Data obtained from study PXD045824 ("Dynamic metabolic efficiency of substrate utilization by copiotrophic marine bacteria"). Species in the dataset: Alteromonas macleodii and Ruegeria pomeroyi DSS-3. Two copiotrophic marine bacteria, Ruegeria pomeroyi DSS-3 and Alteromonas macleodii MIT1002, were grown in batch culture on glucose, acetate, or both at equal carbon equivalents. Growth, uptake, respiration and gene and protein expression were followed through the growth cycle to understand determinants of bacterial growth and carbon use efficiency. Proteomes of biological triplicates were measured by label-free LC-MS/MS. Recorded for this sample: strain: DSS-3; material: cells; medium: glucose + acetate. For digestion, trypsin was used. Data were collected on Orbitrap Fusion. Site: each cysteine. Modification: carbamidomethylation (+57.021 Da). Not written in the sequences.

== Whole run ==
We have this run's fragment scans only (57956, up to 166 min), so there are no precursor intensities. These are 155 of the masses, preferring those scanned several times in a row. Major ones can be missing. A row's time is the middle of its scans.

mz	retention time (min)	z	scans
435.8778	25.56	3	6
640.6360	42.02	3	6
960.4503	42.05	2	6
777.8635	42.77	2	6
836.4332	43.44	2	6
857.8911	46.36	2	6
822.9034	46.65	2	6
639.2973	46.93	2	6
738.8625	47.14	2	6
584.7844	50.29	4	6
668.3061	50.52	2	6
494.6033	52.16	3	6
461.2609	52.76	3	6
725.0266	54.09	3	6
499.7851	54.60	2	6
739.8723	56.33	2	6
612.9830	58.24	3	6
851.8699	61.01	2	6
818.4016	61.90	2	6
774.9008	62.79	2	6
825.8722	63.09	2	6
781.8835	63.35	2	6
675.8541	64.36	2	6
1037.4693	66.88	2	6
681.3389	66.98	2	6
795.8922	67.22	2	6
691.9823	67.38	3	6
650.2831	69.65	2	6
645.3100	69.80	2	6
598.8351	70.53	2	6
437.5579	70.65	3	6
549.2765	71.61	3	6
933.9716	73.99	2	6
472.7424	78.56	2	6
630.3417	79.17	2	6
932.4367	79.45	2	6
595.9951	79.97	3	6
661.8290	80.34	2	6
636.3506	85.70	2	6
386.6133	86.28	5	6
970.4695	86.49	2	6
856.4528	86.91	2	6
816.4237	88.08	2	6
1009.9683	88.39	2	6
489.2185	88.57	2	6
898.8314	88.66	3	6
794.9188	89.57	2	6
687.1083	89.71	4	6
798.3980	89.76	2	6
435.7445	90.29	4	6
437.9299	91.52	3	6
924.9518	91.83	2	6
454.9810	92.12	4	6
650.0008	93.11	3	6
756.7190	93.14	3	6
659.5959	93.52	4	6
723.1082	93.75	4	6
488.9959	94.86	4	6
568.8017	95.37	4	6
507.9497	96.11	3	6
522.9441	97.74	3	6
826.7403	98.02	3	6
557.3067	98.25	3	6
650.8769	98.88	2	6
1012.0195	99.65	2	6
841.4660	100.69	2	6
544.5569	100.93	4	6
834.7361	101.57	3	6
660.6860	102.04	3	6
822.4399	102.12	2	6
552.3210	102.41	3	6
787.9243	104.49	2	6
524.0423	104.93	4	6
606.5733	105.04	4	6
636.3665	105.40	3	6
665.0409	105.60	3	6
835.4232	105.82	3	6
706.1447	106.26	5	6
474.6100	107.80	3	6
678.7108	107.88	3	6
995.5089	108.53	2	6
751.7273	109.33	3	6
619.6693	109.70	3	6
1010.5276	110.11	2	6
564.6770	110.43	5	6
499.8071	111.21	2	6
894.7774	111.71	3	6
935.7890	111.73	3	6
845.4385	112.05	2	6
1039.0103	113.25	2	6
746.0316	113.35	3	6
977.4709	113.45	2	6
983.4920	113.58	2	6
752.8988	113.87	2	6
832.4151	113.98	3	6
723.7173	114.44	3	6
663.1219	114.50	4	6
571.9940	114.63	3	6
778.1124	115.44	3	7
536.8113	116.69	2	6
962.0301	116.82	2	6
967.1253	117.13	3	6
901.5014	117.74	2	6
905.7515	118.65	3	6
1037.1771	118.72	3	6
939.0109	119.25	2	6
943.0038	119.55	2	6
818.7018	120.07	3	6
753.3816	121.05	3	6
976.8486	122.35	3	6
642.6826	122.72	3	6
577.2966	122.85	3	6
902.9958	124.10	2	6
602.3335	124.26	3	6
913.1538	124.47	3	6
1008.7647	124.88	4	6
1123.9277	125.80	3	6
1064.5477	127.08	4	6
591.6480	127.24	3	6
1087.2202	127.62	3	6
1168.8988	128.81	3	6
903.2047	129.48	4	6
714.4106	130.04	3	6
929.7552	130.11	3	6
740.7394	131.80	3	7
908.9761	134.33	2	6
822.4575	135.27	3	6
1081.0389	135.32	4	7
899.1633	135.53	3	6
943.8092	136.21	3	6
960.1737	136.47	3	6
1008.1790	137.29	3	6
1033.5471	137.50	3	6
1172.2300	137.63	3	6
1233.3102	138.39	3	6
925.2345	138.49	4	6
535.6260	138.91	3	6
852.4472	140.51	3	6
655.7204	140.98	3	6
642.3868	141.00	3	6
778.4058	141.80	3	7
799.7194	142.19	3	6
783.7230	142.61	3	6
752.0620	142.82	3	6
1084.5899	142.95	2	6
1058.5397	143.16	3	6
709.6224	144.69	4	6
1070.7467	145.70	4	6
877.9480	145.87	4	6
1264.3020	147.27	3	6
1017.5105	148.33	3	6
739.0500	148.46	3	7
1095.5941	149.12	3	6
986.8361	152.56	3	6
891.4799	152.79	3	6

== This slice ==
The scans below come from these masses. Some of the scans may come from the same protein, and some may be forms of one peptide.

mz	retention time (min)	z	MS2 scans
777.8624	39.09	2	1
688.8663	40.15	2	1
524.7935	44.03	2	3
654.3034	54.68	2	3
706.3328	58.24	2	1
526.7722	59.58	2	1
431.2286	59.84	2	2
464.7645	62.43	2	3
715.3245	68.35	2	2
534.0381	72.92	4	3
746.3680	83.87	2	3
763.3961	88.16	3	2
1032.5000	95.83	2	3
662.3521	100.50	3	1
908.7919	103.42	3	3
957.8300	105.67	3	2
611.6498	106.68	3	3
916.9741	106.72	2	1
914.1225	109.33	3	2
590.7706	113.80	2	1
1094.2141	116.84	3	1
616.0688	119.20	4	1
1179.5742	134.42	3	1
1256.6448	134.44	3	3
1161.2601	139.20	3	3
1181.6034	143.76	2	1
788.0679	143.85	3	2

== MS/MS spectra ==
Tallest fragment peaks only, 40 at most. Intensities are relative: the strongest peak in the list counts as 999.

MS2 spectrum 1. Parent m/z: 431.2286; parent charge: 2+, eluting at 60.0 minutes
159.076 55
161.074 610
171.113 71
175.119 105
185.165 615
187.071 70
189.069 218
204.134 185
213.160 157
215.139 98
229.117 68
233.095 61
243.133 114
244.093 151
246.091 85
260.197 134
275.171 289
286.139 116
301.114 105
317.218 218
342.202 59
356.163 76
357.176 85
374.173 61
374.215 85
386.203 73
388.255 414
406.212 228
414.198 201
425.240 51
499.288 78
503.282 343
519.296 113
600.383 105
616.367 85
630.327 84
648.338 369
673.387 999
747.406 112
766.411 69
Likeliest peptide: GMGIDAGLK (very strong, 99%)
Source protein: 2-dehydro-3-deoxyphosphooctonate aldolase (kdsA, Q5LUV5)
Fragment annotation:
- int. DA-CO, 159.076
- a(2), 161.074
- int. GI, 171.113
- int. DA, 187.071
- b(2), 189.069
- int. ID, 229.117
- int. DAG, 244.093
- b(3), 246.091
- y(2), 260.197
- int. GID, 286.139
- y(3), 317.218
- int. GIDA, 357.176
- y(4), 388.255
- y(5), 503.282
- y(6), 616.367
- y(7), 673.387
Another precursor seems to contribute: LVEIMAGK, charge 2, m/z 430.75; its peaks: y(2) 204.134, b(2) 213.160, y(3) 275.171, b(3) 342.202, y(4) 406.212, y(5) 519.296, y(6) 648.338, y(7) 747.406

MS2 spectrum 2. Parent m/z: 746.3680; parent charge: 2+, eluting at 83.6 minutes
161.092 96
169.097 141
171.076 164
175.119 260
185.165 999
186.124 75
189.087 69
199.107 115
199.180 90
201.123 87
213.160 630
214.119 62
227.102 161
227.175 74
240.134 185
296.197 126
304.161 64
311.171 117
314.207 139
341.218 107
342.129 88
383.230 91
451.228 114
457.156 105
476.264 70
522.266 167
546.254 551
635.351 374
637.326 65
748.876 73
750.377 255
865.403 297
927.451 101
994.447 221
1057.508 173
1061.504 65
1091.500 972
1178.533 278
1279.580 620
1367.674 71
Likeliest peptide: LVTSPEDDLAFER (very strong, 99%)
Source protein: DNA 3'-5' helicase (SPO1174, Q5LU84)
Fragment annotation:
- int. TS-CO, 161.092
- int. TS-H2O, 171.076
- y(1), 175.119
- a(2), 185.165
- int. TS, 189.087
- int. PE-CO, 199.107
- int. VT, 201.123
- b(2), 213.160
- int. PE, 227.102
- b(3)-H2O, 296.197
- y(2), 304.161
- b(3), 314.207
- int. PED, 342.129
- b(4)-H2O, 383.230
- y(3), 451.228
- int. PEDD, 457.156
- y(4), 522.266
- y(9)^2+, 546.254
- y(5), 635.351
- y(6), 750.377
- y(7), 865.403
- y(8), 994.447
- y(9), 1091.500
- y(10), 1178.533
- y(11), 1279.580

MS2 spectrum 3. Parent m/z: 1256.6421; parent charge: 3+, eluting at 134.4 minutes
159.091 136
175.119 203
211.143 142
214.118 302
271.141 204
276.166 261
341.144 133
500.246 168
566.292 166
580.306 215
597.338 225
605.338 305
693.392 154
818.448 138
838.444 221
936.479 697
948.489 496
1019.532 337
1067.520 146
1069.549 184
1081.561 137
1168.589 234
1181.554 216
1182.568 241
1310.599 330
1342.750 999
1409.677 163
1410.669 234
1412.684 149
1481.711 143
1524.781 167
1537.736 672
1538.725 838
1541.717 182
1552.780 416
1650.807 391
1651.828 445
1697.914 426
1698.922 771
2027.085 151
Likeliest peptide: ERDVPAAVAATSPTWPENYNAAIPLIAPWVYQQK with an M+1 precursor (very weak, 30%); ERDVPAAVAATSPTWPENYN[Deamidated]AAIPLIAPWVYQQK (very weak, 30%); ERDVPAAVAATSPTWPEN[Deamidated]YNAAIPLIAPWVYQQK (very weak, 25%)
The extra dalton could be deamidation or an isotope peak.
Source protein: Uncharacterized protein (SPO1748, Q5LSL9)
Fragment annotation under the best match:
- immonium W, 159.091
- int. PEN, 341.144
- b(4), 500.246
- y(4), 566.292
- b(8), 838.444
- y(7), 948.489
- y(8), 1019.532
- b(11), 1081.561
- b(12), 1168.589
- y(11), 1342.750
- a(15), 1524.781
- b(15), 1552.780

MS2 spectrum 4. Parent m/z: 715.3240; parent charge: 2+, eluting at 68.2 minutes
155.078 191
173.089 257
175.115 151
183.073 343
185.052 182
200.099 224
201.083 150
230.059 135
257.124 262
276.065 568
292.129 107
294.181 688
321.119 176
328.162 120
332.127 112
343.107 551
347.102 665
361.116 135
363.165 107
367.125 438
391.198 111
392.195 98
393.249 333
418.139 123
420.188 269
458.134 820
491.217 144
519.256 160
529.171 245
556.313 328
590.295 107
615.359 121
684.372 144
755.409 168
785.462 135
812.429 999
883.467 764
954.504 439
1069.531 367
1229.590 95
Likeliest peptide: EACDAAGAQYVFK (very strong, 99%)
Source protein: 2-dehydro-3-deoxyphosphooctonate aldolase (kdsA, Q5LUV5)
Fragment annotation:
- int. GAQ, 257.124
- int. CD, 276.065
- int. QY, 292.129
- y(2), 294.181
- int. AGAQ, 328.162
- b(3)-H2O, 343.107
- int. ACD, 347.102
- b(3), 361.116
- int. AQY, 363.165
- int. QYV, 391.198
- y(3), 393.249
- int. ACDA, 418.139
- int. GAQY, 420.188
- b(4)-H2O, 458.134
- b(5)-H2O, 529.171
- y(4), 556.313
- y(5), 684.372
- y(6), 755.409
- y(7), 812.429
- y(8), 883.467
- y(9), 954.504
- y(10), 1069.531

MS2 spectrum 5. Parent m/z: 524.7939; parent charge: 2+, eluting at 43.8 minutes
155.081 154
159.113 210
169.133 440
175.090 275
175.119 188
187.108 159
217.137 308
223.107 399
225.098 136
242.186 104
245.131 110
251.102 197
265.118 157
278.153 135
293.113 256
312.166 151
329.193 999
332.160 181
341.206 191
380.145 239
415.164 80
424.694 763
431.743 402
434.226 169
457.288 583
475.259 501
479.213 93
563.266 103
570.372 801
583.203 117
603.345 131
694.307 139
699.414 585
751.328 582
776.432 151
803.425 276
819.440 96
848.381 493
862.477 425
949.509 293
Likeliest peptide: VSYELKPGR (very strong, 99%)
Source protein: Cold shock family protein (SPO0437, Q5LWA5)
Fragment annotation:
- int. PG, 155.081
- a(2), 159.113
- y(1), 175.119
- b(2), 187.108
- int. SY-CO, 223.107
- int. LK, 242.186
- int. SY, 251.102
- int. YE-CO, 265.118
- int. YE, 293.113
- y(3)-NH3, 312.166
- y(3), 329.193
- b(3)-H2O, 332.160
- y(6)-H2O^2+, 341.206
- int. SYE, 380.145
- y(7)^2+, 431.743
- y(4), 457.288
- y(8)^2+, 475.259
- b(4), 479.213
- y(5), 570.372
- y(6), 699.414
- y(7), 862.477
- y(8), 949.509
Another precursor seems to contribute: AMPGMETGEK, charge 2, m/z 525.73; its peaks: y(4) 434.226, y(5) 563.266, y(6) 694.307, y(7) 751.328, y(8) 848.381

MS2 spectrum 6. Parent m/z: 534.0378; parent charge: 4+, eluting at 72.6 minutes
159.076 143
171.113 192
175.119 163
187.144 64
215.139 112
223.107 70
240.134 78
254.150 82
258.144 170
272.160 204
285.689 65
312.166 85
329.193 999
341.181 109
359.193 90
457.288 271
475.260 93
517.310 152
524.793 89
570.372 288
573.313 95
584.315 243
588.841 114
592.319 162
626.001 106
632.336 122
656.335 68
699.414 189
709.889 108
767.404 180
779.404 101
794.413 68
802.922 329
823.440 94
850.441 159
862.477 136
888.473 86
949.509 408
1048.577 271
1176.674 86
Against scan 5, the neutral mass is about 1084.55 Da heavier. Shared peaks include that scan's y(1), y(3), y(4), y(5), y(6), y(7), y(8) and y(8)^2+.
Likeliest peptide: SGLTGLADNQKVSYELKPGR (very strong, 99%)
Source protein: Cold shock family protein (SPO0437, Q5LWA5)
Fragment annotation:
- int. TG, 159.076
- int. GL, 171.113
- y(1), 175.119
- int. LT-CO, 187.144
- int. LT, 215.139
- b(3)-H2O, 240.134
- int. GLT-H2O, 254.150
- b(3), 258.144
- int. GLT, 272.160
- y(5)^2+, 285.689
- y(3)-NH3, 312.166
- y(3), 329.193
- b(4)-H2O, 341.181
- b(4), 359.193
- y(4), 457.288
- y(8)^2+, 475.260
- y(9)^2+, 524.793
- y(5), 570.372
- y(15)^3+, 573.313
- y(10)^2+, 588.841
- y(16)^3+, 592.319
- y(17)^3+, 626.001
- y(6), 699.414
- y(12)^2+, 709.889
- y(13)^2+, 767.404
- y(14)-NH3^2+, 794.413
- y(14)^2+, 802.922
- y(7), 862.477
- y(8), 949.509
- y(9), 1048.577
- y(10), 1176.674

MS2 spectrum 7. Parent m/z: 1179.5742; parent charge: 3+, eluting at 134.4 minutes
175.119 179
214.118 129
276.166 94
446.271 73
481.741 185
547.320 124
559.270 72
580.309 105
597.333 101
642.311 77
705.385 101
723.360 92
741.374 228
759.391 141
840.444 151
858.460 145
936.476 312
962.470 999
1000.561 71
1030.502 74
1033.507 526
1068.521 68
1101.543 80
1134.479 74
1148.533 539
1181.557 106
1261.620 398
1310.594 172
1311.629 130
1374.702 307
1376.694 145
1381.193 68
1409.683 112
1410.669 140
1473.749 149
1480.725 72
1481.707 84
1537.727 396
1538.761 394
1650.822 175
Likeliest peptide: not identified

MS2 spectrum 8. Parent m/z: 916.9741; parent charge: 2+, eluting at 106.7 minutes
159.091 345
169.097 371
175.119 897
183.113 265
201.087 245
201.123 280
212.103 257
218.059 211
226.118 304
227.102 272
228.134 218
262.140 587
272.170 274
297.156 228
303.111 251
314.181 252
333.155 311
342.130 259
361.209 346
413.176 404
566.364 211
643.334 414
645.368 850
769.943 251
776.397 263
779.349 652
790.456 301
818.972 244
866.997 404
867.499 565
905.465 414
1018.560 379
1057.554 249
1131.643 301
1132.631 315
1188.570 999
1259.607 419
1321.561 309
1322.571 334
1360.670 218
Likeliest peptide: KGQFLAPWEMGNIVDK (strong, 90%)
Source protein: 2-dehydro-3-deoxyphosphooctonate aldolase (kdsA, Q5LUV5)
Fragment annotation:
- immonium W, 159.091
- b(2)-NH3, 169.097
- y(2), 262.140
- b(3)-NH3, 297.156
- int. MGN, 303.111
- b(3), 314.181
- int. GQF, 333.155
- y(3), 361.209
- b(6), 645.368
- y(7), 776.397
- b(9), 1057.554
- b(10), 1188.570
- y(11), 1259.607

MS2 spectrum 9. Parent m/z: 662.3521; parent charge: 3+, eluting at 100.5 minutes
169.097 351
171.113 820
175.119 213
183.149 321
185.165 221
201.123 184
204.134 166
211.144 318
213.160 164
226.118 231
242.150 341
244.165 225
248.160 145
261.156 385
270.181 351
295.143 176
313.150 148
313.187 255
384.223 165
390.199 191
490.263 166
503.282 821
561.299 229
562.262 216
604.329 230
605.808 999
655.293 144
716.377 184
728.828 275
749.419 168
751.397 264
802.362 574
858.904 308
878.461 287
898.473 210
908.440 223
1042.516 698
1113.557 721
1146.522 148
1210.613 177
Likeliest peptide: EAVERLDGPVLMLAGAGTGK with an M+1 precursor (weak, 50%)
Source protein: DNA 3'-5' helicase (SPO1174, Q5LU84), if the peptide is right
Fragment annotation:
- y(2), 204.134
- y(6), 490.263
- y(7), 561.299

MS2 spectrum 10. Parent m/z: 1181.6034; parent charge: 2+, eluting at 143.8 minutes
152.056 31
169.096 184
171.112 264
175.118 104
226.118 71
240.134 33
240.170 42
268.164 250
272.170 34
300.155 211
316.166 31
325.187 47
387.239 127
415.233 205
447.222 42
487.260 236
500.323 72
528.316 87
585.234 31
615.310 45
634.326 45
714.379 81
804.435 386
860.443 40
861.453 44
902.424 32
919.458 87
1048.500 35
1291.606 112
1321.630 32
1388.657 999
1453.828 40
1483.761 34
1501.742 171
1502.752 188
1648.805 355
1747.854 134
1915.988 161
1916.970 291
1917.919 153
Likeliest peptide: GLEFPAVFLPGWEDGLFPSQR (strong, 90%)
Source protein: DNA 3'-5' helicase (SPO1174, Q5LU84)
Fragment annotation:
- int. PA, 169.096
- b(2), 171.112
- y(1), 175.118
- int. PAV, 268.164
- b(3), 300.155
- int. FPA, 316.166
- int. FPAV, 415.233
- b(4), 447.222
- y(4), 487.260
- int. PAVFL, 528.316
- b(6), 615.310
- y(5), 634.326
- b(7), 714.379
- y(7), 804.435
- b(8), 861.453
- y(8)-NH3, 902.424
- y(8), 919.458
- y(9), 1048.500
- y(11), 1291.606
- y(12), 1388.657
- y(13), 1501.742
- y(13) iso1, 1502.752
- y(14), 1648.805
- y(15), 1747.854
- y(17), 1915.988

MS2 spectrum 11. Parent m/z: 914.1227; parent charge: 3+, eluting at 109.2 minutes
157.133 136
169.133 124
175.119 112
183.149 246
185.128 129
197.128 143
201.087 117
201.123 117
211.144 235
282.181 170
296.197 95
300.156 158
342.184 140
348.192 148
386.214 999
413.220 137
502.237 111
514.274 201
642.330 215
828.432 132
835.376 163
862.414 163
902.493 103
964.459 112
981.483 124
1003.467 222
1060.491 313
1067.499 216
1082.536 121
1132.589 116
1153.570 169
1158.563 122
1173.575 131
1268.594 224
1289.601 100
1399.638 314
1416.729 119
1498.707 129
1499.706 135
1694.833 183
Likeliest peptide: ALPIMAQTGYPVVMDATH[Oxidation]SVQQPGGR (very strong, 99%)
Source protein: 2-dehydro-3-deoxyphosphooctonate aldolase (kdsA, Q5LUV5)
Fragment annotation:
- a(2), 157.133
- int. PV-CO, 169.133
- y(1), 175.119
- int. LP-CO, 183.149
- b(2), 185.128
- int. PV, 197.128
- int. LP, 211.144
- b(3), 282.181
- int. PVV, 296.197
- int. PIM, 342.184
- y(4), 386.214
- int. PIMA, 413.220
- y(5), 514.274
- y(6), 642.330
- y(8), 828.432
- y(9)-NH3, 964.459
- y(9), 981.483
- y(10), 1082.536
- y(11), 1153.570
- y(12), 1268.594
- y(13), 1399.638
- y(14), 1498.707
- y(14) iso1, 1499.706
- y(16), 1694.833
Another precursor seems to contribute: AEVIGNLTEGQTVDGVVK, charge 2, m/z 914.99; its peaks: b(2) 201.087, b(3) 300.156, y(9) 902.493, y(11) 1132.589, y(14) 1416.729

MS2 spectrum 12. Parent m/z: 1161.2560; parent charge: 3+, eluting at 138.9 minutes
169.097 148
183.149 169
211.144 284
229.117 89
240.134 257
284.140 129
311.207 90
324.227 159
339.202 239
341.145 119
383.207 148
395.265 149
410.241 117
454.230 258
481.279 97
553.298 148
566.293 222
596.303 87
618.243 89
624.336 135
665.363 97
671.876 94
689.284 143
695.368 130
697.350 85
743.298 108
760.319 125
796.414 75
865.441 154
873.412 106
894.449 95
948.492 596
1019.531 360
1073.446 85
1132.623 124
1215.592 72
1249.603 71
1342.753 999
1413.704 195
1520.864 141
Likeliest peptide: DVPAAVAATSPTWPENYNAAIPLIAPWVYQQK (strong, 90%)
Source protein: Uncharacterized protein (SPO1748, Q5LSL9)
Fragment annotation:
- int. PA, 169.097
- int. IP-CO, 183.149
- int. IP, 211.144
- int. PAA, 240.134
- int. WP, 284.140
- int. IPL, 324.227
- int. VPAA, 339.202
- int. PEN, 341.145
- int. PWV, 383.207
- int. AIPL, 395.265
- int. PAAVA, 410.241
- b(5), 454.230
- int. PAAVAA, 481.279
- b(6), 553.298
- y(4), 566.293
- b(7), 624.336
- y(5), 665.363
- y(11)^2+, 671.876
- int. PENYNA, 689.284
- b(8), 695.368
- b(9), 796.414
- b(10)-H2O, 865.441
- y(7), 948.492
- y(8), 1019.531
- y(9), 1132.623
- y(11), 1342.753

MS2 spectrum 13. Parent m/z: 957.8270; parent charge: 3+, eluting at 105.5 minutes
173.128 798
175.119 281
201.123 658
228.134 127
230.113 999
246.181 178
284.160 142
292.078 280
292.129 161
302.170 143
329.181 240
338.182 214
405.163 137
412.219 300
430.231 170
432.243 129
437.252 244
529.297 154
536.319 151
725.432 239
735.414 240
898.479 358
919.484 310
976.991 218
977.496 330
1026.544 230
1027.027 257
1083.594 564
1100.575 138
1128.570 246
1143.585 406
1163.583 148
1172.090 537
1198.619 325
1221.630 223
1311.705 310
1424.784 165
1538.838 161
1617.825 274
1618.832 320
Likeliest peptide: TVTQVSGFVDGNQNLLDGKYAQVVYR (very strong, 99%)
Source protein: OmpA family protein (SPO3088, Q5LNW5)
Fragment annotation:
- a(2), 173.128
- y(1), 175.119
- b(2), 201.123
- int. QV, 228.134
- int. TQ, 230.113
- b(3)-H2O, 284.160
- int. SGF, 292.129
- b(3), 302.170
- int. VTQ, 329.181
- y(2), 338.182
- b(4)-H2O, 412.219
- b(4), 430.231
- y(3), 437.252
- b(5), 529.297
- y(4), 536.319
- y(6), 735.414
- y(7), 898.479
- b(9), 919.484
- y(17)^2+, 976.991
- y(17)^2+ iso1, 977.496
- y(9), 1083.594
- y(20)^2+, 1128.570
- y(21)-NH3^2+, 1163.583
- y(21)^2+, 1172.090
- y(10), 1198.619
- y(22)^2+, 1221.630
- y(11), 1311.705
- y(12), 1424.784
- y(13), 1538.838

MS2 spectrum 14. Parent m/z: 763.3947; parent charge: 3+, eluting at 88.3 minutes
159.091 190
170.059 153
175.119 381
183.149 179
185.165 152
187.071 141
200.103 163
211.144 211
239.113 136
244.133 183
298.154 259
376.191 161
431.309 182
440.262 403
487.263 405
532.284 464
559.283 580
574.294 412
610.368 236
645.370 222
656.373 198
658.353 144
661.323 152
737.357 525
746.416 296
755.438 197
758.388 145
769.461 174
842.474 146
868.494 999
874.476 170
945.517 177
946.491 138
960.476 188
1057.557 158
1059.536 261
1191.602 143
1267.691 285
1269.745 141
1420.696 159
Likeliest peptide: SRLEAVVSYGETQPLVPTGER (strong, 90%)
Source protein: OmpA family protein (SPO3088, Q5LNW5)
Fragment annotation:
- y(1), 175.119
- y(5), 559.283
- b(6), 656.373
- y(6), 658.353
- b(7), 755.438
- b(8), 842.474
- y(8), 868.494
- b(11), 1191.602
- b(13), 1420.696

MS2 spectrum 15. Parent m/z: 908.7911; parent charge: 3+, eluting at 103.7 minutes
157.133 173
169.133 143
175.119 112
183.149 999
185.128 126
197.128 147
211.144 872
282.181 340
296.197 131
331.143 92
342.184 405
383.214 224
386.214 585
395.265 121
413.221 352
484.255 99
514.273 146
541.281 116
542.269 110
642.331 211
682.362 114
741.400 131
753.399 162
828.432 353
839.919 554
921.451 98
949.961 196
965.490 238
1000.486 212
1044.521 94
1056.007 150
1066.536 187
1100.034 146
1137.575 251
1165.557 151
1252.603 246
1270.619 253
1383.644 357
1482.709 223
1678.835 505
Relative to scan 11, the neutral mass is about 15.99 Da lighter. Recurring here: that scan's b(2), b(3), y(1), y(4), y(5), y(6) and y(8). Shifted by that mass: that scan's y(9) to 965.490, y(10) to 1066.536, y(11) to 1137.575, y(12) to 1252.603, y(13) to 1383.644.
Likeliest peptide: ALPIMAQTGYPVVMDATHSVQQPGGR (very strong, 99%)
Source protein: 2-dehydro-3-deoxyphosphooctonate aldolase (kdsA, Q5LUV5)
Fragment annotation:
- a(2), 157.133
- int. PV-CO, 169.133
- y(1), 175.119
- int. LP-CO, 183.149
- b(2), 185.128
- int. PV, 197.128
- int. LP, 211.144
- b(3), 282.181
- int. PVV, 296.197
- int. MAQ, 331.143
- int. PIM, 342.184
- y(4), 386.214
- b(4), 395.265
- int. PIMA, 413.221
- y(5), 514.273
- int. PIMAQ, 541.281
- y(6), 642.331
- y(7), 741.400
- y(8), 828.432
- y(16)^2+, 839.919
- y(17)^2+, 921.451
- y(18)^2+, 949.961
- y(9), 965.490
- y(19)^2+, 1000.486
- y(20)-NH3^2+, 1056.007
- y(10), 1066.536
- y(21)^2+, 1100.034
- y(11), 1137.575
- y(22)^2+, 1165.557
- y(12), 1252.603
- y(24)^2+, 1270.619
- y(13), 1383.644
- y(14), 1482.709
- y(16), 1678.835
Another precursor seems to contribute: FPSVEAAVECYNSPEYQAALDHAR, charge 3, m/z 908.75; its peaks: y(3) 383.214, y(6) 682.362, y(7) 753.399, y(9) 1044.521

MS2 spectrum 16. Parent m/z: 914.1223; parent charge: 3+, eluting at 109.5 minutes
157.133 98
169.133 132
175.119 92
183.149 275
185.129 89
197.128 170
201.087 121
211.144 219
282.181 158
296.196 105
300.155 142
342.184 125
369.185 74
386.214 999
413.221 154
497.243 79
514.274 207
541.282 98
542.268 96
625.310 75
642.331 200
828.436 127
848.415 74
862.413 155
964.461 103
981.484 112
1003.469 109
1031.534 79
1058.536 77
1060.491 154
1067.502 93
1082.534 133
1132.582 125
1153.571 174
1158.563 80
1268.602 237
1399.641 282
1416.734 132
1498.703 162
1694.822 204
The same precursor as scan 11 and at about the same time. Recurring here: scan 11's y(8), y(9), y(10), y(11), y(12), y(13), y(14) and y(16).
Likeliest peptide: ALPIMAQTGYPVVMDATH[Oxidation]SVQQPGGR (very strong, 99%)
Source protein: 2-dehydro-3-deoxyphosphooctonate aldolase (kdsA, Q5LUV5)
Fragment annotation:
- a(2), 157.133
- int. PV-CO, 169.133
- y(1), 175.119
- int. LP-CO, 183.149
- b(2), 185.129
- int. PV, 197.128
- int. LP, 211.144
- b(3), 282.181
- int. PVV, 296.196
- int. PIM, 342.184
- y(4)-NH3, 369.185
- y(4), 386.214
- int. PIMA, 413.221
- y(5)-NH3, 497.243
- y(5), 514.274
- int. PIMAQ, 541.282
- int. PVVMD, 542.268
- y(6)-NH3, 625.310
- y(6), 642.331
- y(8), 828.436
- y(9)-NH3, 964.461
- y(9), 981.484
- y(10), 1082.534
- y(11), 1153.571
- y(12), 1268.602
- y(13), 1399.641
- y(14), 1498.703
- y(16), 1694.822

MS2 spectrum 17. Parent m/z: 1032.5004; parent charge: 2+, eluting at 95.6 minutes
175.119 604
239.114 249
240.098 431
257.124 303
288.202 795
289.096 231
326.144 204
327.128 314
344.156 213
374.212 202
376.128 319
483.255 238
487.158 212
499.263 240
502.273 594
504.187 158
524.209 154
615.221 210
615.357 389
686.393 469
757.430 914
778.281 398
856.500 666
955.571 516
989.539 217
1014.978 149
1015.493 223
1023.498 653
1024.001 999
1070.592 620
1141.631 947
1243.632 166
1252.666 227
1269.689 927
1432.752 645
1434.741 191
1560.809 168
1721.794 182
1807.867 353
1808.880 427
Likeliest peptide: QQSCQYQADVVAAIQQAR (very strong, 99%)
Source protein: Uncharacterized protein (SPO1748, Q5LSL9)
Fragment annotation:
- y(1), 175.119
- b(2)-H2O, 239.114
- b(2)-NH3, 240.098
- b(2), 257.124
- int. CQ, 289.096
- b(3)-H2O, 326.144
- b(3)-NH3, 327.128
- b(3), 344.156
- y(3), 374.212
- int. QSC, 376.128
- b(4)-NH3, 487.158
- y(4), 502.273
- b(4), 504.187
- b(5)-NH3, 615.221
- y(5), 615.357
- y(6), 686.393
- y(7), 757.430
- b(6)-NH3, 778.281
- y(8), 856.500
- y(9), 955.571
- p-H2O^2+, 1023.498
- p-H2O^2+ iso1, 1024.001
- y(10), 1070.592
- y(11), 1141.631
- y(12)-NH3, 1252.666
- y(12), 1269.689
- y(13), 1432.752
- y(14), 1560.809
- y(16), 1807.867
- y(16) iso1, 1808.880

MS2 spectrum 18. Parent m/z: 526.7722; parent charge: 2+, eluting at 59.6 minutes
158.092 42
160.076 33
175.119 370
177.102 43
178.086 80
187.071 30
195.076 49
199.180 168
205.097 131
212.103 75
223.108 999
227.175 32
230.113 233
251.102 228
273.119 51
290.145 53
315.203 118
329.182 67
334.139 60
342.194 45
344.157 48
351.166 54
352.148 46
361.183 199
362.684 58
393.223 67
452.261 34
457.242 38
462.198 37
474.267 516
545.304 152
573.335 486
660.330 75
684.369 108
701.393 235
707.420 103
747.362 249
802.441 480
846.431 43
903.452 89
Likeliest peptide: SYTQVLADR (very strong, 99%)
Source protein: OmpA family protein (SPO3088, Q5LNW5)
Fragment annotation:
- y(1)-NH3, 158.092
- y(1), 175.119
- int. AD, 187.071
- int. TQ-H2O, 212.103
- a(2), 223.108
- int. TQ, 230.113
- b(2), 251.102
- y(2)-NH3, 273.119
- y(2), 290.145
- int. TQV, 329.182
- b(3)-H2O, 334.139
- y(6)-H2O^2+, 342.194
- y(3)-NH3, 344.157
- b(3), 352.148
- y(3), 361.183
- y(4)-NH3, 457.242
- b(4)-H2O, 462.198
- y(4), 474.267
- y(5), 573.335
- y(6)-NH3, 684.369
- y(6), 701.393
- y(7), 802.441

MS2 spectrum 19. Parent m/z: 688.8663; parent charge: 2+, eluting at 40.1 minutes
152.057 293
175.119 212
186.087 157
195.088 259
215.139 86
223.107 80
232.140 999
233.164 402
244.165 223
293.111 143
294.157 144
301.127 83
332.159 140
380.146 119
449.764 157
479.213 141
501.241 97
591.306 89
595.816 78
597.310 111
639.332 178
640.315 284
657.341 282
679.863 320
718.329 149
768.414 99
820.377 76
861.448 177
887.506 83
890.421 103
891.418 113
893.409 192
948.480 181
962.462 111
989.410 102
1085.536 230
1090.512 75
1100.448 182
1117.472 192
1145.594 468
Against scan 5, the neutral mass is about 328.14 Da heavier. Shared peaks include scan 5's b(4) and y(1). Moved by the same mass, divided by the ion's charge: scan 5's y(3) to 657.341 (y(6) here), y(7)^2+ to 595.816 (y(10)^2+ here), y(8)^2+ to 639.332 (y(11)^2+ here).
Likeliest peptide: VSYELKPGRDGR (very strong, 99%)
Source protein: Cold shock family protein (SPO0437, Q5LWA5)
Fragment annotation:
- y(1), 175.119
- y(2), 232.140
- int. YE, 293.111
- b(3)-H2O, 332.159
- int. SYE, 380.146
- y(8)^2+, 449.764
- b(4), 479.213
- y(10)^2+, 595.816
- y(11)^2+, 639.332
- y(6)-NH3, 640.315
- y(6), 657.341
- p-H2O^2+, 679.863
- y(7)-NH3, 768.414
- b(10), 1145.594
Another precursor seems to contribute: GHVHSPTEVPYR, charge 2, m/z 689.85; its peaks: b(2) 195.088, b(3) 294.157, y(7) 861.448, y(8) 948.480, y(9) 1085.536

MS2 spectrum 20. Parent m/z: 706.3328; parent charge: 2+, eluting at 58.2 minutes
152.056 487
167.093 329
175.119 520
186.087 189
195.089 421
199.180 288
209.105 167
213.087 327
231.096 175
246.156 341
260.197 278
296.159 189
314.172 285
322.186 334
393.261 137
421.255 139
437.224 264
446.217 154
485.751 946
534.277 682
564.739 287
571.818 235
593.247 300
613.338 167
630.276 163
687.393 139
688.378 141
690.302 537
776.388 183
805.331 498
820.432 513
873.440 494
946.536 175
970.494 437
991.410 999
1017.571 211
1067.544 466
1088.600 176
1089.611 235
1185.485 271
Likeliest peptide: LIGHWDGEEEAR (very strong, 99%)
Source protein: DNA 3'-5' helicase (SPO1174, Q5LU84)
Fragment annotation:
- y(1), 175.119
- a(2), 199.180
- y(2), 246.156
- a(4), 393.261
- b(4), 421.255
- y(9)^2+, 564.739
- y(10)^2+, 593.247
- y(6), 690.302
- y(7), 805.331
- y(8), 991.410
- y(10), 1185.485

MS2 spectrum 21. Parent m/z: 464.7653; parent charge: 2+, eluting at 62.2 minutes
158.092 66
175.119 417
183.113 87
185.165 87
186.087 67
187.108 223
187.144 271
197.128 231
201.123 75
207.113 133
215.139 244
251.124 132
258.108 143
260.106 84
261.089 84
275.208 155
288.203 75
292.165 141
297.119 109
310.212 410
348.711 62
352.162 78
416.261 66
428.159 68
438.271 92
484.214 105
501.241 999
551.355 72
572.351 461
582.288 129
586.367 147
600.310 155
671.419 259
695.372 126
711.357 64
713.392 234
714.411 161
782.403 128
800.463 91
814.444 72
Likeliest peptide: GAEVGNILR (strong, 95%)
Source protein: DNA 3'-5' helicase (SPO1174, Q5LU84)
Fragment annotation:
- y(1)-NH3, 158.092
- y(1), 175.119
- b(3), 258.108
- y(2), 288.203
- y(5), 572.351
- y(6), 671.419
- y(7), 800.463

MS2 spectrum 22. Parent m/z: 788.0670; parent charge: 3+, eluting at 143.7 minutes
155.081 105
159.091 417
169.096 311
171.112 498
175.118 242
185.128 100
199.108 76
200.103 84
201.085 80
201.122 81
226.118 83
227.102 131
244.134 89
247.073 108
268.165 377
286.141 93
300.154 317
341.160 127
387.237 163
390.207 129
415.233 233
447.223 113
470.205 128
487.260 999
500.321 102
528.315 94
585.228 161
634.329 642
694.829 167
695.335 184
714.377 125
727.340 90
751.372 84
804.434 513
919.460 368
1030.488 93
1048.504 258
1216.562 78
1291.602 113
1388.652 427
The same neutral mass as scan 10, at another charge and at about the same time. Recurring here: scan 10's y(1), y(4), y(5), y(7), y(8), y(9), y(11) and y(12).
Likeliest peptide: GLEFPAVFLPGWEDGLFPSQR (very strong, 99%)
Source protein: DNA 3'-5' helicase (SPO1174, Q5LU84)
Fragment annotation:
- int. PG, 155.081
- immonium W, 159.091
- int. PA, 169.096
- b(2), 171.112
- y(1), 175.118
- y(4)^2+, 244.134
- int. PAV, 268.165
- int. DGL, 286.141
- b(3), 300.154
- int. PGW, 341.160
- y(3), 390.207
- int. FPAV, 415.233
- b(4), 447.223
- int. PGWE, 470.205
- y(4), 487.260
- int. PAVFL, 528.315
- int. PGWED, 585.228
- y(5), 634.329
- y(12)^2+, 694.829
- y(12)^2+ iso1, 695.335
- b(7), 714.377
- y(13)^2+, 751.372
- y(7), 804.434
- y(8), 919.460
- y(9)-H2O, 1030.488
- y(9), 1048.504
- y(10)-H2O, 1216.562
- y(11), 1291.602
- y(12), 1388.652

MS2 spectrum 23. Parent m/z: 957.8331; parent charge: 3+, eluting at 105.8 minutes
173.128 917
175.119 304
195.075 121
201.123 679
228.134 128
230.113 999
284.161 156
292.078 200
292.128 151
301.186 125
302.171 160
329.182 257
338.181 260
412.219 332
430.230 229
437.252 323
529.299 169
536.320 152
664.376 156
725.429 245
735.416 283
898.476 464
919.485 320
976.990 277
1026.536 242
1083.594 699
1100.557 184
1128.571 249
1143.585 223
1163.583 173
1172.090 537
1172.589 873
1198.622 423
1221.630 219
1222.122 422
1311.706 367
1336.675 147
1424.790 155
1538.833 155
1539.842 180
Same precursor as scan 13 and at about the same time. Recurring here: that scan's y(10), y(11), y(12), y(13), y(17)^2+, y(20)^2+, y(21)^2+ and y(22)^2+.
Likeliest peptide: TVTQVSGFVDGNQNLLDGKYAQVVYR (strong, 90%)
Source protein: OmpA family protein (SPO3088, Q5LNW5)
Fragment annotation:
- a(2), 173.128
- y(1), 175.119
- b(2), 201.123
- int. QV, 228.134
- int. TQ, 230.113
- b(3)-H2O, 284.161
- int. SGF, 292.128
- b(3), 302.171
- int. VTQ, 329.182
- y(2), 338.181
- b(4)-H2O, 412.219
- b(4), 430.230
- y(3), 437.252
- b(5), 529.299
- y(4), 536.320
- y(5), 664.376
- y(6), 735.416
- y(7), 898.476
- b(9), 919.485
- y(17)^2+, 976.990
- y(18)^2+, 1026.536
- y(9), 1083.594
- y(20)^2+, 1128.571
- y(21)-NH3^2+, 1163.583
- y(21)^2+, 1172.090
- y(21)^2+ iso1, 1172.589
- y(10), 1198.622
- y(22)^2+, 1221.630
- y(22)^2+ iso1, 1222.122
- y(11), 1311.706
- y(12), 1424.790
- y(13), 1538.833
- y(13) iso1, 1539.842

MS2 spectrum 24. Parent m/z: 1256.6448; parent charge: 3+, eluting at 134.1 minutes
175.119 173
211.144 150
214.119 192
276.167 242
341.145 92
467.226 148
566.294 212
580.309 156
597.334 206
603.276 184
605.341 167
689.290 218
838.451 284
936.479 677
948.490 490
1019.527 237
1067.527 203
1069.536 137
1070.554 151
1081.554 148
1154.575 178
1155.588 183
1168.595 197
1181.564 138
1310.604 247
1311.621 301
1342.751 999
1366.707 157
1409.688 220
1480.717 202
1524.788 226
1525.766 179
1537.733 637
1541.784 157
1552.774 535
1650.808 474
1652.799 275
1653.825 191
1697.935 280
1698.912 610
Likeliest peptide: ERDVPAAVAATSPTWPENYNAAIPLIAPWVYQQK with an M+1 precursor (moderate, 75%); ERDVPAAVAATSPTWPENYN[Deamidated]AAIPLIAPWVYQQK (very weak, 10%); ERDVPAAVAATSPTWPEN[Deamidated]YNAAIPLIAPWVYQQK (very weak, 5%)
The extra dalton could be deamidation or an isotope peak.
Source protein: Uncharacterized protein (SPO1748, Q5LSL9)
Fragment annotation under the best match:
- int. PEN, 341.145
- y(4), 566.294
- int. PENYNA, 689.290
- b(8), 838.451
- y(7), 948.490
- y(8), 1019.527
- b(11), 1081.554
- b(12), 1168.595
- y(11), 1342.751
- b(14), 1366.707
- a(15), 1524.788
- y(28)-NH3^2+, 1541.784
- b(15), 1552.774

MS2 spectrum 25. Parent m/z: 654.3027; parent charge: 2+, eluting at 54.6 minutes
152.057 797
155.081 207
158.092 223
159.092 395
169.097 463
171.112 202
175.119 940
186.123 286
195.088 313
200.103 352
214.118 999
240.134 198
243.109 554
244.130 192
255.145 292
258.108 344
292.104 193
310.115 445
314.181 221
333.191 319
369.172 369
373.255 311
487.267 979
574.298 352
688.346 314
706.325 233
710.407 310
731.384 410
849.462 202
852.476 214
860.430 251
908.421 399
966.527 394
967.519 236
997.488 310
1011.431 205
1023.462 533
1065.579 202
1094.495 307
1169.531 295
Likeliest peptide: AAAADGYNSPGWK (very strong, 99%)
Source protein: DNA 3'-5' helicase (SPO1174, Q5LU84)
Fragment annotation:
- immonium W, 159.092
- a(3), 186.123
- b(3), 214.118
- int. AAD, 258.108
- y(2), 333.191
- y(4), 487.267
- y(5), 574.298
- y(6), 688.346
- y(8), 908.421
- y(9), 1023.462
- y(10), 1094.495

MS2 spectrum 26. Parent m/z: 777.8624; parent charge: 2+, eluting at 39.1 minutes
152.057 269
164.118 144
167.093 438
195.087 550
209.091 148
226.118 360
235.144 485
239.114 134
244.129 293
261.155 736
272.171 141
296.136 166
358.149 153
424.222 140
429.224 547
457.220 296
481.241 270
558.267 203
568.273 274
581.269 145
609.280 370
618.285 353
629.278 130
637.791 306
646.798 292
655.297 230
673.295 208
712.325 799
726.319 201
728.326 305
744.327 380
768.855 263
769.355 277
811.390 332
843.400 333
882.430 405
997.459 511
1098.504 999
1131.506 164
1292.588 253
Likeliest peptide: VYGHTDAVGSSGYNK (very strong, 99%)
Source protein: OmpA family protein (SPO3088, Q5LNW5)
Fragment annotation:
- int. GH-CO, 167.093
- int. GH, 195.087
- a(2), 235.144
- int. HT, 239.114
- y(2)-NH3, 244.129
- y(2), 261.155
- int. GHT, 296.136
- int. YGH, 358.149
- y(3), 424.222
- a(4), 429.224
- b(4), 457.220
- y(4), 481.241
- b(5), 558.267
- y(5), 568.273
- y(12)-H2O^2+, 609.280
- y(12)^2+, 618.285
- y(13)-H2O^2+, 637.791
- y(13)^2+, 646.798
- y(6), 655.297
- b(6), 673.295
- y(7), 712.325
- b(7)-H2O, 726.319
- y(14)^2+, 728.326
- b(7), 744.327
- p-H2O^2+, 768.855
- p-NH3^2+, 769.355
- y(8), 811.390
- b(8), 843.400
- y(9), 882.430
- y(10), 997.459
- y(11), 1098.504
- b(12), 1131.506
- y(13), 1292.588

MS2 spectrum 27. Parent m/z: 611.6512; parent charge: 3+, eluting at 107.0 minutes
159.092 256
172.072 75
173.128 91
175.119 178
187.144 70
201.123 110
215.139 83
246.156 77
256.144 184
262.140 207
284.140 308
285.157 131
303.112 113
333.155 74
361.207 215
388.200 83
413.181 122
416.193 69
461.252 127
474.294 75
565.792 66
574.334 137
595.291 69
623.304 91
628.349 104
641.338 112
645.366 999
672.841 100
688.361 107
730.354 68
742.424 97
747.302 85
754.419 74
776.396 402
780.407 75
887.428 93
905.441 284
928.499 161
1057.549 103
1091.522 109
The same neutral mass as scan 8, in a different charge state and at about the same time. Shared peaks include that scan's b(6), b(9), y(2), y(3) and y(7).
Likeliest peptide: KGQFLAPWEMGNIVDK (very strong, 99%)
Source protein: 2-dehydro-3-deoxyphosphooctonate aldolase (kdsA, Q5LUV5)
Fragment annotation:
- immonium W, 159.092
- int. GN, 172.072
- int. PW-CO, 256.144
- y(2), 262.140
- int. PW, 284.140
- int. GNI, 285.157
- int. MGN, 303.112
- int. GQF, 333.155
- y(3), 361.207
- int. PWE, 413.181
- int. MGNI, 416.193
- b(4), 461.252
- y(4), 474.294
- b(5), 574.334
- b(11)^2+, 623.304
- b(6)-NH3, 628.349
- b(6), 645.366
- b(7), 742.424
- y(7), 776.396
- y(8)-H2O, 887.428
- y(8), 905.441
- b(8), 928.499
- b(9), 1057.549
- y(9), 1091.522

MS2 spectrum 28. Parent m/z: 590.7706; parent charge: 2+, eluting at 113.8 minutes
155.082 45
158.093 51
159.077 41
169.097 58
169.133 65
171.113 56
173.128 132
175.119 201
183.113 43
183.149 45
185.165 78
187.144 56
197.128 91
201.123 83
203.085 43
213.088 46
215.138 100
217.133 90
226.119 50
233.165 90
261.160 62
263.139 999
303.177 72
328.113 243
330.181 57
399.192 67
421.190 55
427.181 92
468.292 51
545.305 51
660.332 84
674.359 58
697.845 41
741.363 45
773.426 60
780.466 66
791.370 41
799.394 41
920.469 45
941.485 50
Likeliest peptide: FLCAPDDVPF (strong, 90%)
Source protein: DNA 3'-5' helicase (SPO1174, Q5LU84)
Fragment annotation:
- a(2), 233.165
- b(2), 261.160
- y(2), 263.139
- int. PDD, 328.113
- b(3), 421.190
- int. PDDV, 427.181
Another precursor seems to contribute: RTPLLSSPFLDEIAGR, charge 3, m/z 591.33; its peaks: y(1) 175.119, y(3) 303.177, b(4) 468.292, y(5) 545.305, y(6) 660.332

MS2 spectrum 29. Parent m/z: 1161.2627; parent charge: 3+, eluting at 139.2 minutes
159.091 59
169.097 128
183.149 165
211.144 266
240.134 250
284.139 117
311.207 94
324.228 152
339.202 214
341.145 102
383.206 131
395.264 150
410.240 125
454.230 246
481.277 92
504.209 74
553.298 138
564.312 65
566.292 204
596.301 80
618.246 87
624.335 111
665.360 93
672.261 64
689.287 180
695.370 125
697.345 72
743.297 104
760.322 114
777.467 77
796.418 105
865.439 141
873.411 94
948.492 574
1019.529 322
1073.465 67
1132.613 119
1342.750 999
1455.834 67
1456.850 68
The same precursor as scan 12 and at about the same time. Recurring here: that scan's b(8), b(9), y(4), y(5), y(7), y(8), y(9) and y(11).
Likeliest peptide: DVPAAVAATSPTWPENYNAAIPLIAPWVYQQK (strong, 90%)
Source protein: Uncharacterized protein (SPO1748, Q5LSL9)
Fragment annotation:
- immonium W, 159.091
- int. PA, 169.097
- int. IP-CO, 183.149
- int. IP, 211.144
- int. PAA, 240.134
- int. WP, 284.139
- int. IPL, 324.228
- int. VPAA, 339.202
- int. PEN, 341.145
- int. PWV, 383.206
- int. AIPL, 395.264
- int. PAAVA, 410.240
- b(5), 454.230
- int. PAAVAA, 481.277
- int. PENY, 504.209
- b(6), 553.298
- y(4), 566.292
- int. PENYN, 618.246
- b(7), 624.335
- y(5), 665.360
- int. PENYNA, 689.287
- b(8), 695.370
- b(9), 796.418
- b(10)-H2O, 865.439
- y(7), 948.492
- y(8), 1019.529
- y(9), 1132.613
- y(11), 1342.750
- y(12), 1455.834

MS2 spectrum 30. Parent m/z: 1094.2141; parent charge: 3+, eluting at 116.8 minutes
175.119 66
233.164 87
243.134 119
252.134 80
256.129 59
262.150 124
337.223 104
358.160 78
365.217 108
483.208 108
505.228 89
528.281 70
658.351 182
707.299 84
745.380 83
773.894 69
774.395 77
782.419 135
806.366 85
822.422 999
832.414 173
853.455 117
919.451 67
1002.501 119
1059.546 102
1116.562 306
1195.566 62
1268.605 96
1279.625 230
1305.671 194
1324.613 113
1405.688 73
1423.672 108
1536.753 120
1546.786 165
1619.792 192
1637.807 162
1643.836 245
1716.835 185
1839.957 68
Likeliest peptide: FIDELPEDHVEVLTPPGLYGGGLSSPGIESR (very strong, 99%)
Source protein: DNA 3'-5' helicase (SPO1174, Q5LU84)
Fragment annotation:
- y(1), 175.119
- a(2), 233.164
- int. EL, 243.134
- int. PPG, 252.134
- y(2), 262.150
- int. IDE, 358.160
- int. PPGL, 365.217
- b(4), 505.228
- int. PPGLY, 528.281
- y(6), 658.351
- int. PEDHVE, 707.299
- y(7), 745.380
- y(16)^2+, 773.894
- y(16)^2+ iso1, 774.395
- y(17)^2+, 822.422
- y(8), 832.414
- y(11), 1059.546
- y(12), 1116.562
- b(10), 1195.566
- y(13), 1279.625
- b(11), 1324.613
- b(12), 1423.672
- b(13), 1536.753
- y(16), 1546.786
- b(14)-H2O, 1619.792
- b(14), 1637.807
- y(17), 1643.836
- b(15)-H2O, 1716.835
- y(19)-H2O, 1839.957

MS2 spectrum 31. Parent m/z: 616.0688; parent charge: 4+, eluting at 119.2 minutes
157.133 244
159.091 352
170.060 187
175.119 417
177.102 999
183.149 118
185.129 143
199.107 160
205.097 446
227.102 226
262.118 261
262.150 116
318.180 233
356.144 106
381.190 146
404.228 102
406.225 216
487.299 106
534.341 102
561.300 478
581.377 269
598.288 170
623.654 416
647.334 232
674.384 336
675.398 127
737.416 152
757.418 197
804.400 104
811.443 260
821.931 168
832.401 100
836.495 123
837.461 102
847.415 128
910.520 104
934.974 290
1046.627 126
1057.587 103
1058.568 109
Likeliest peptide: GFGFIAPEEGGKDVFVHISAVER (very strong, 99%)
Source protein: Cold shock family protein (SPO0437, Q5LWA5)
Fragment annotation:
- int. IA-CO, 157.133
- y(1), 175.119
- a(2), 177.102
- int. IA, 185.129
- int. PE-CO, 199.107
- b(2), 205.097
- int. PE, 227.102
- b(3), 262.118
- int. GFI, 318.180
- int. PEE, 356.144
- y(7)^2+, 406.225
- y(5), 561.300
- y(17)^3+, 623.654
- y(18)^3+, 647.334
- y(6), 674.384
- y(7), 811.443
- y(15)^2+, 821.931
- y(17)^2+, 934.974
- y(9), 1057.587

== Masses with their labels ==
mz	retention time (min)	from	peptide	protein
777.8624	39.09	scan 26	VYGHTDAVGSSGYNK	OmpA family protein (Q5LNW5)
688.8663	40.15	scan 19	VSYELKPGRDGR	Cold shock family protein (Q5LWA5)
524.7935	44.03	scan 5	VSYELKPGR	Cold shock family protein (Q5LWA5)
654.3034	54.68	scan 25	AAAADGYNSPGWK	DNA 3'-5' helicase (Q5LU84)
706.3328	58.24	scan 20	LIGHWDGEEEAR	DNA 3'-5' helicase (Q5LU84)
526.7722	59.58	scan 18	SYTQVLADR	OmpA family protein (Q5LNW5)
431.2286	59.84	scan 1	GMGIDAGLK	kdsA
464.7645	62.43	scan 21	GAEVGNILR	DNA 3'-5' helicase (Q5LU84)
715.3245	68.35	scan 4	EACDAAGAQYVFK	kdsA
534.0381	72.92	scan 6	SGLTGLADNQKVSYELKPGR	Cold shock family protein (Q5LWA5)
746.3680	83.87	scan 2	LVTSPEDDLAFER	DNA 3'-5' helicase (Q5LU84)
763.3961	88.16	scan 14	SRLEAVVSYGETQPLVPTGER	OmpA family protein (Q5LNW5)
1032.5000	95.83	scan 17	QQSCQYQADVVAAIQQAR	Uncharacterized protein (Q5LSL9)
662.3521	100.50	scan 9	EAVERLDGPVLMLAGAGTGK with an M+1 precursor (uncertain)	DNA 3'-5' helicase (Q5LU84), if the peptide is right
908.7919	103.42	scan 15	ALPIMAQTGYPVVMDATHSVQQPGGR	kdsA
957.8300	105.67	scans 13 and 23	TVTQVSGFVDGNQNLLDGKYAQVVYR	OmpA family protein (Q5LNW5)
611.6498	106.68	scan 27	KGQFLAPWEMGNIVDK	kdsA
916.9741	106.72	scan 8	KGQFLAPWEMGNIVDK	kdsA
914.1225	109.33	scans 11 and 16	ALPIMAQTGYPVVMDATH[Oxidation]SVQQPGGR	kdsA
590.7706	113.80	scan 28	FLCAPDDVPF	DNA 3'-5' helicase (Q5LU84)
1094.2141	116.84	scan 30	FIDELPEDHVEVLTPPGLYGGGLSSPGIESR	DNA 3'-5' helicase (Q5LU84)
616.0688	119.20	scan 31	GFGFIAPEEGGKDVFVHISAVER	Cold shock family protein (Q5LWA5)
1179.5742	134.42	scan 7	unassigned	-
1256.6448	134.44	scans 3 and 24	ERDVPAAVAATSPTWPENYNAAIPLIAPWVYQQK with an M+1 precursor (uncertain)	Uncharacterized protein (Q5LSL9)
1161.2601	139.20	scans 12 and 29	DVPAAVAATSPTWPENYNAAIPLIAPWVYQQK	Uncharacterized protein (Q5LSL9)
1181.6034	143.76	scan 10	GLEFPAVFLPGWEDGLFPSQR	DNA 3'-5' helicase (Q5LU84)
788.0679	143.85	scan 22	GLEFPAVFLPGWEDGLFPSQR	DNA 3'-5' helicase (Q5LU84)

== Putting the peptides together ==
- Scans 1, 4, 8, 11, 15, 16 and 27: 4 peptides of 2-dehydro-3-deoxyphosphooctonate aldolase (kdsA, Q5LUV5). These scans cover residues 41-53, 69-77, 137-152 and 181-206 of its 277 residues.
- Scans 2, 10, 20, 21, 22, 25, 28 and 30: 7 peptides of DNA 3'-5' helicase (SPO1174, Q5LU84). These scans cover residues 281-289, 343-354, 425-437, 606-626, 676-719 and 789-798 of its 798 residues. Scan 9 may belong here too.
- Scans 3, 12, 17, 24 and 29: 3 peptides of Uncharacterized protein (SPO1748, Q5LSL9). These scans cover residues 22-39 and 45-78 of its 98 residues.
- Scans 5, 6, 19 and 31: 4 peptides of Cold shock family protein (SPO0437, Q5LWA5). These scans cover residues 14-59 of its 68 residues.
- Scans 13, 14, 18, 23 and 26: 4 peptides of OmpA family protein (SPO3088, Q5LNW5). These scans cover residues 49-57, 100-114, 136-156 and 163-188 of its 211 residues.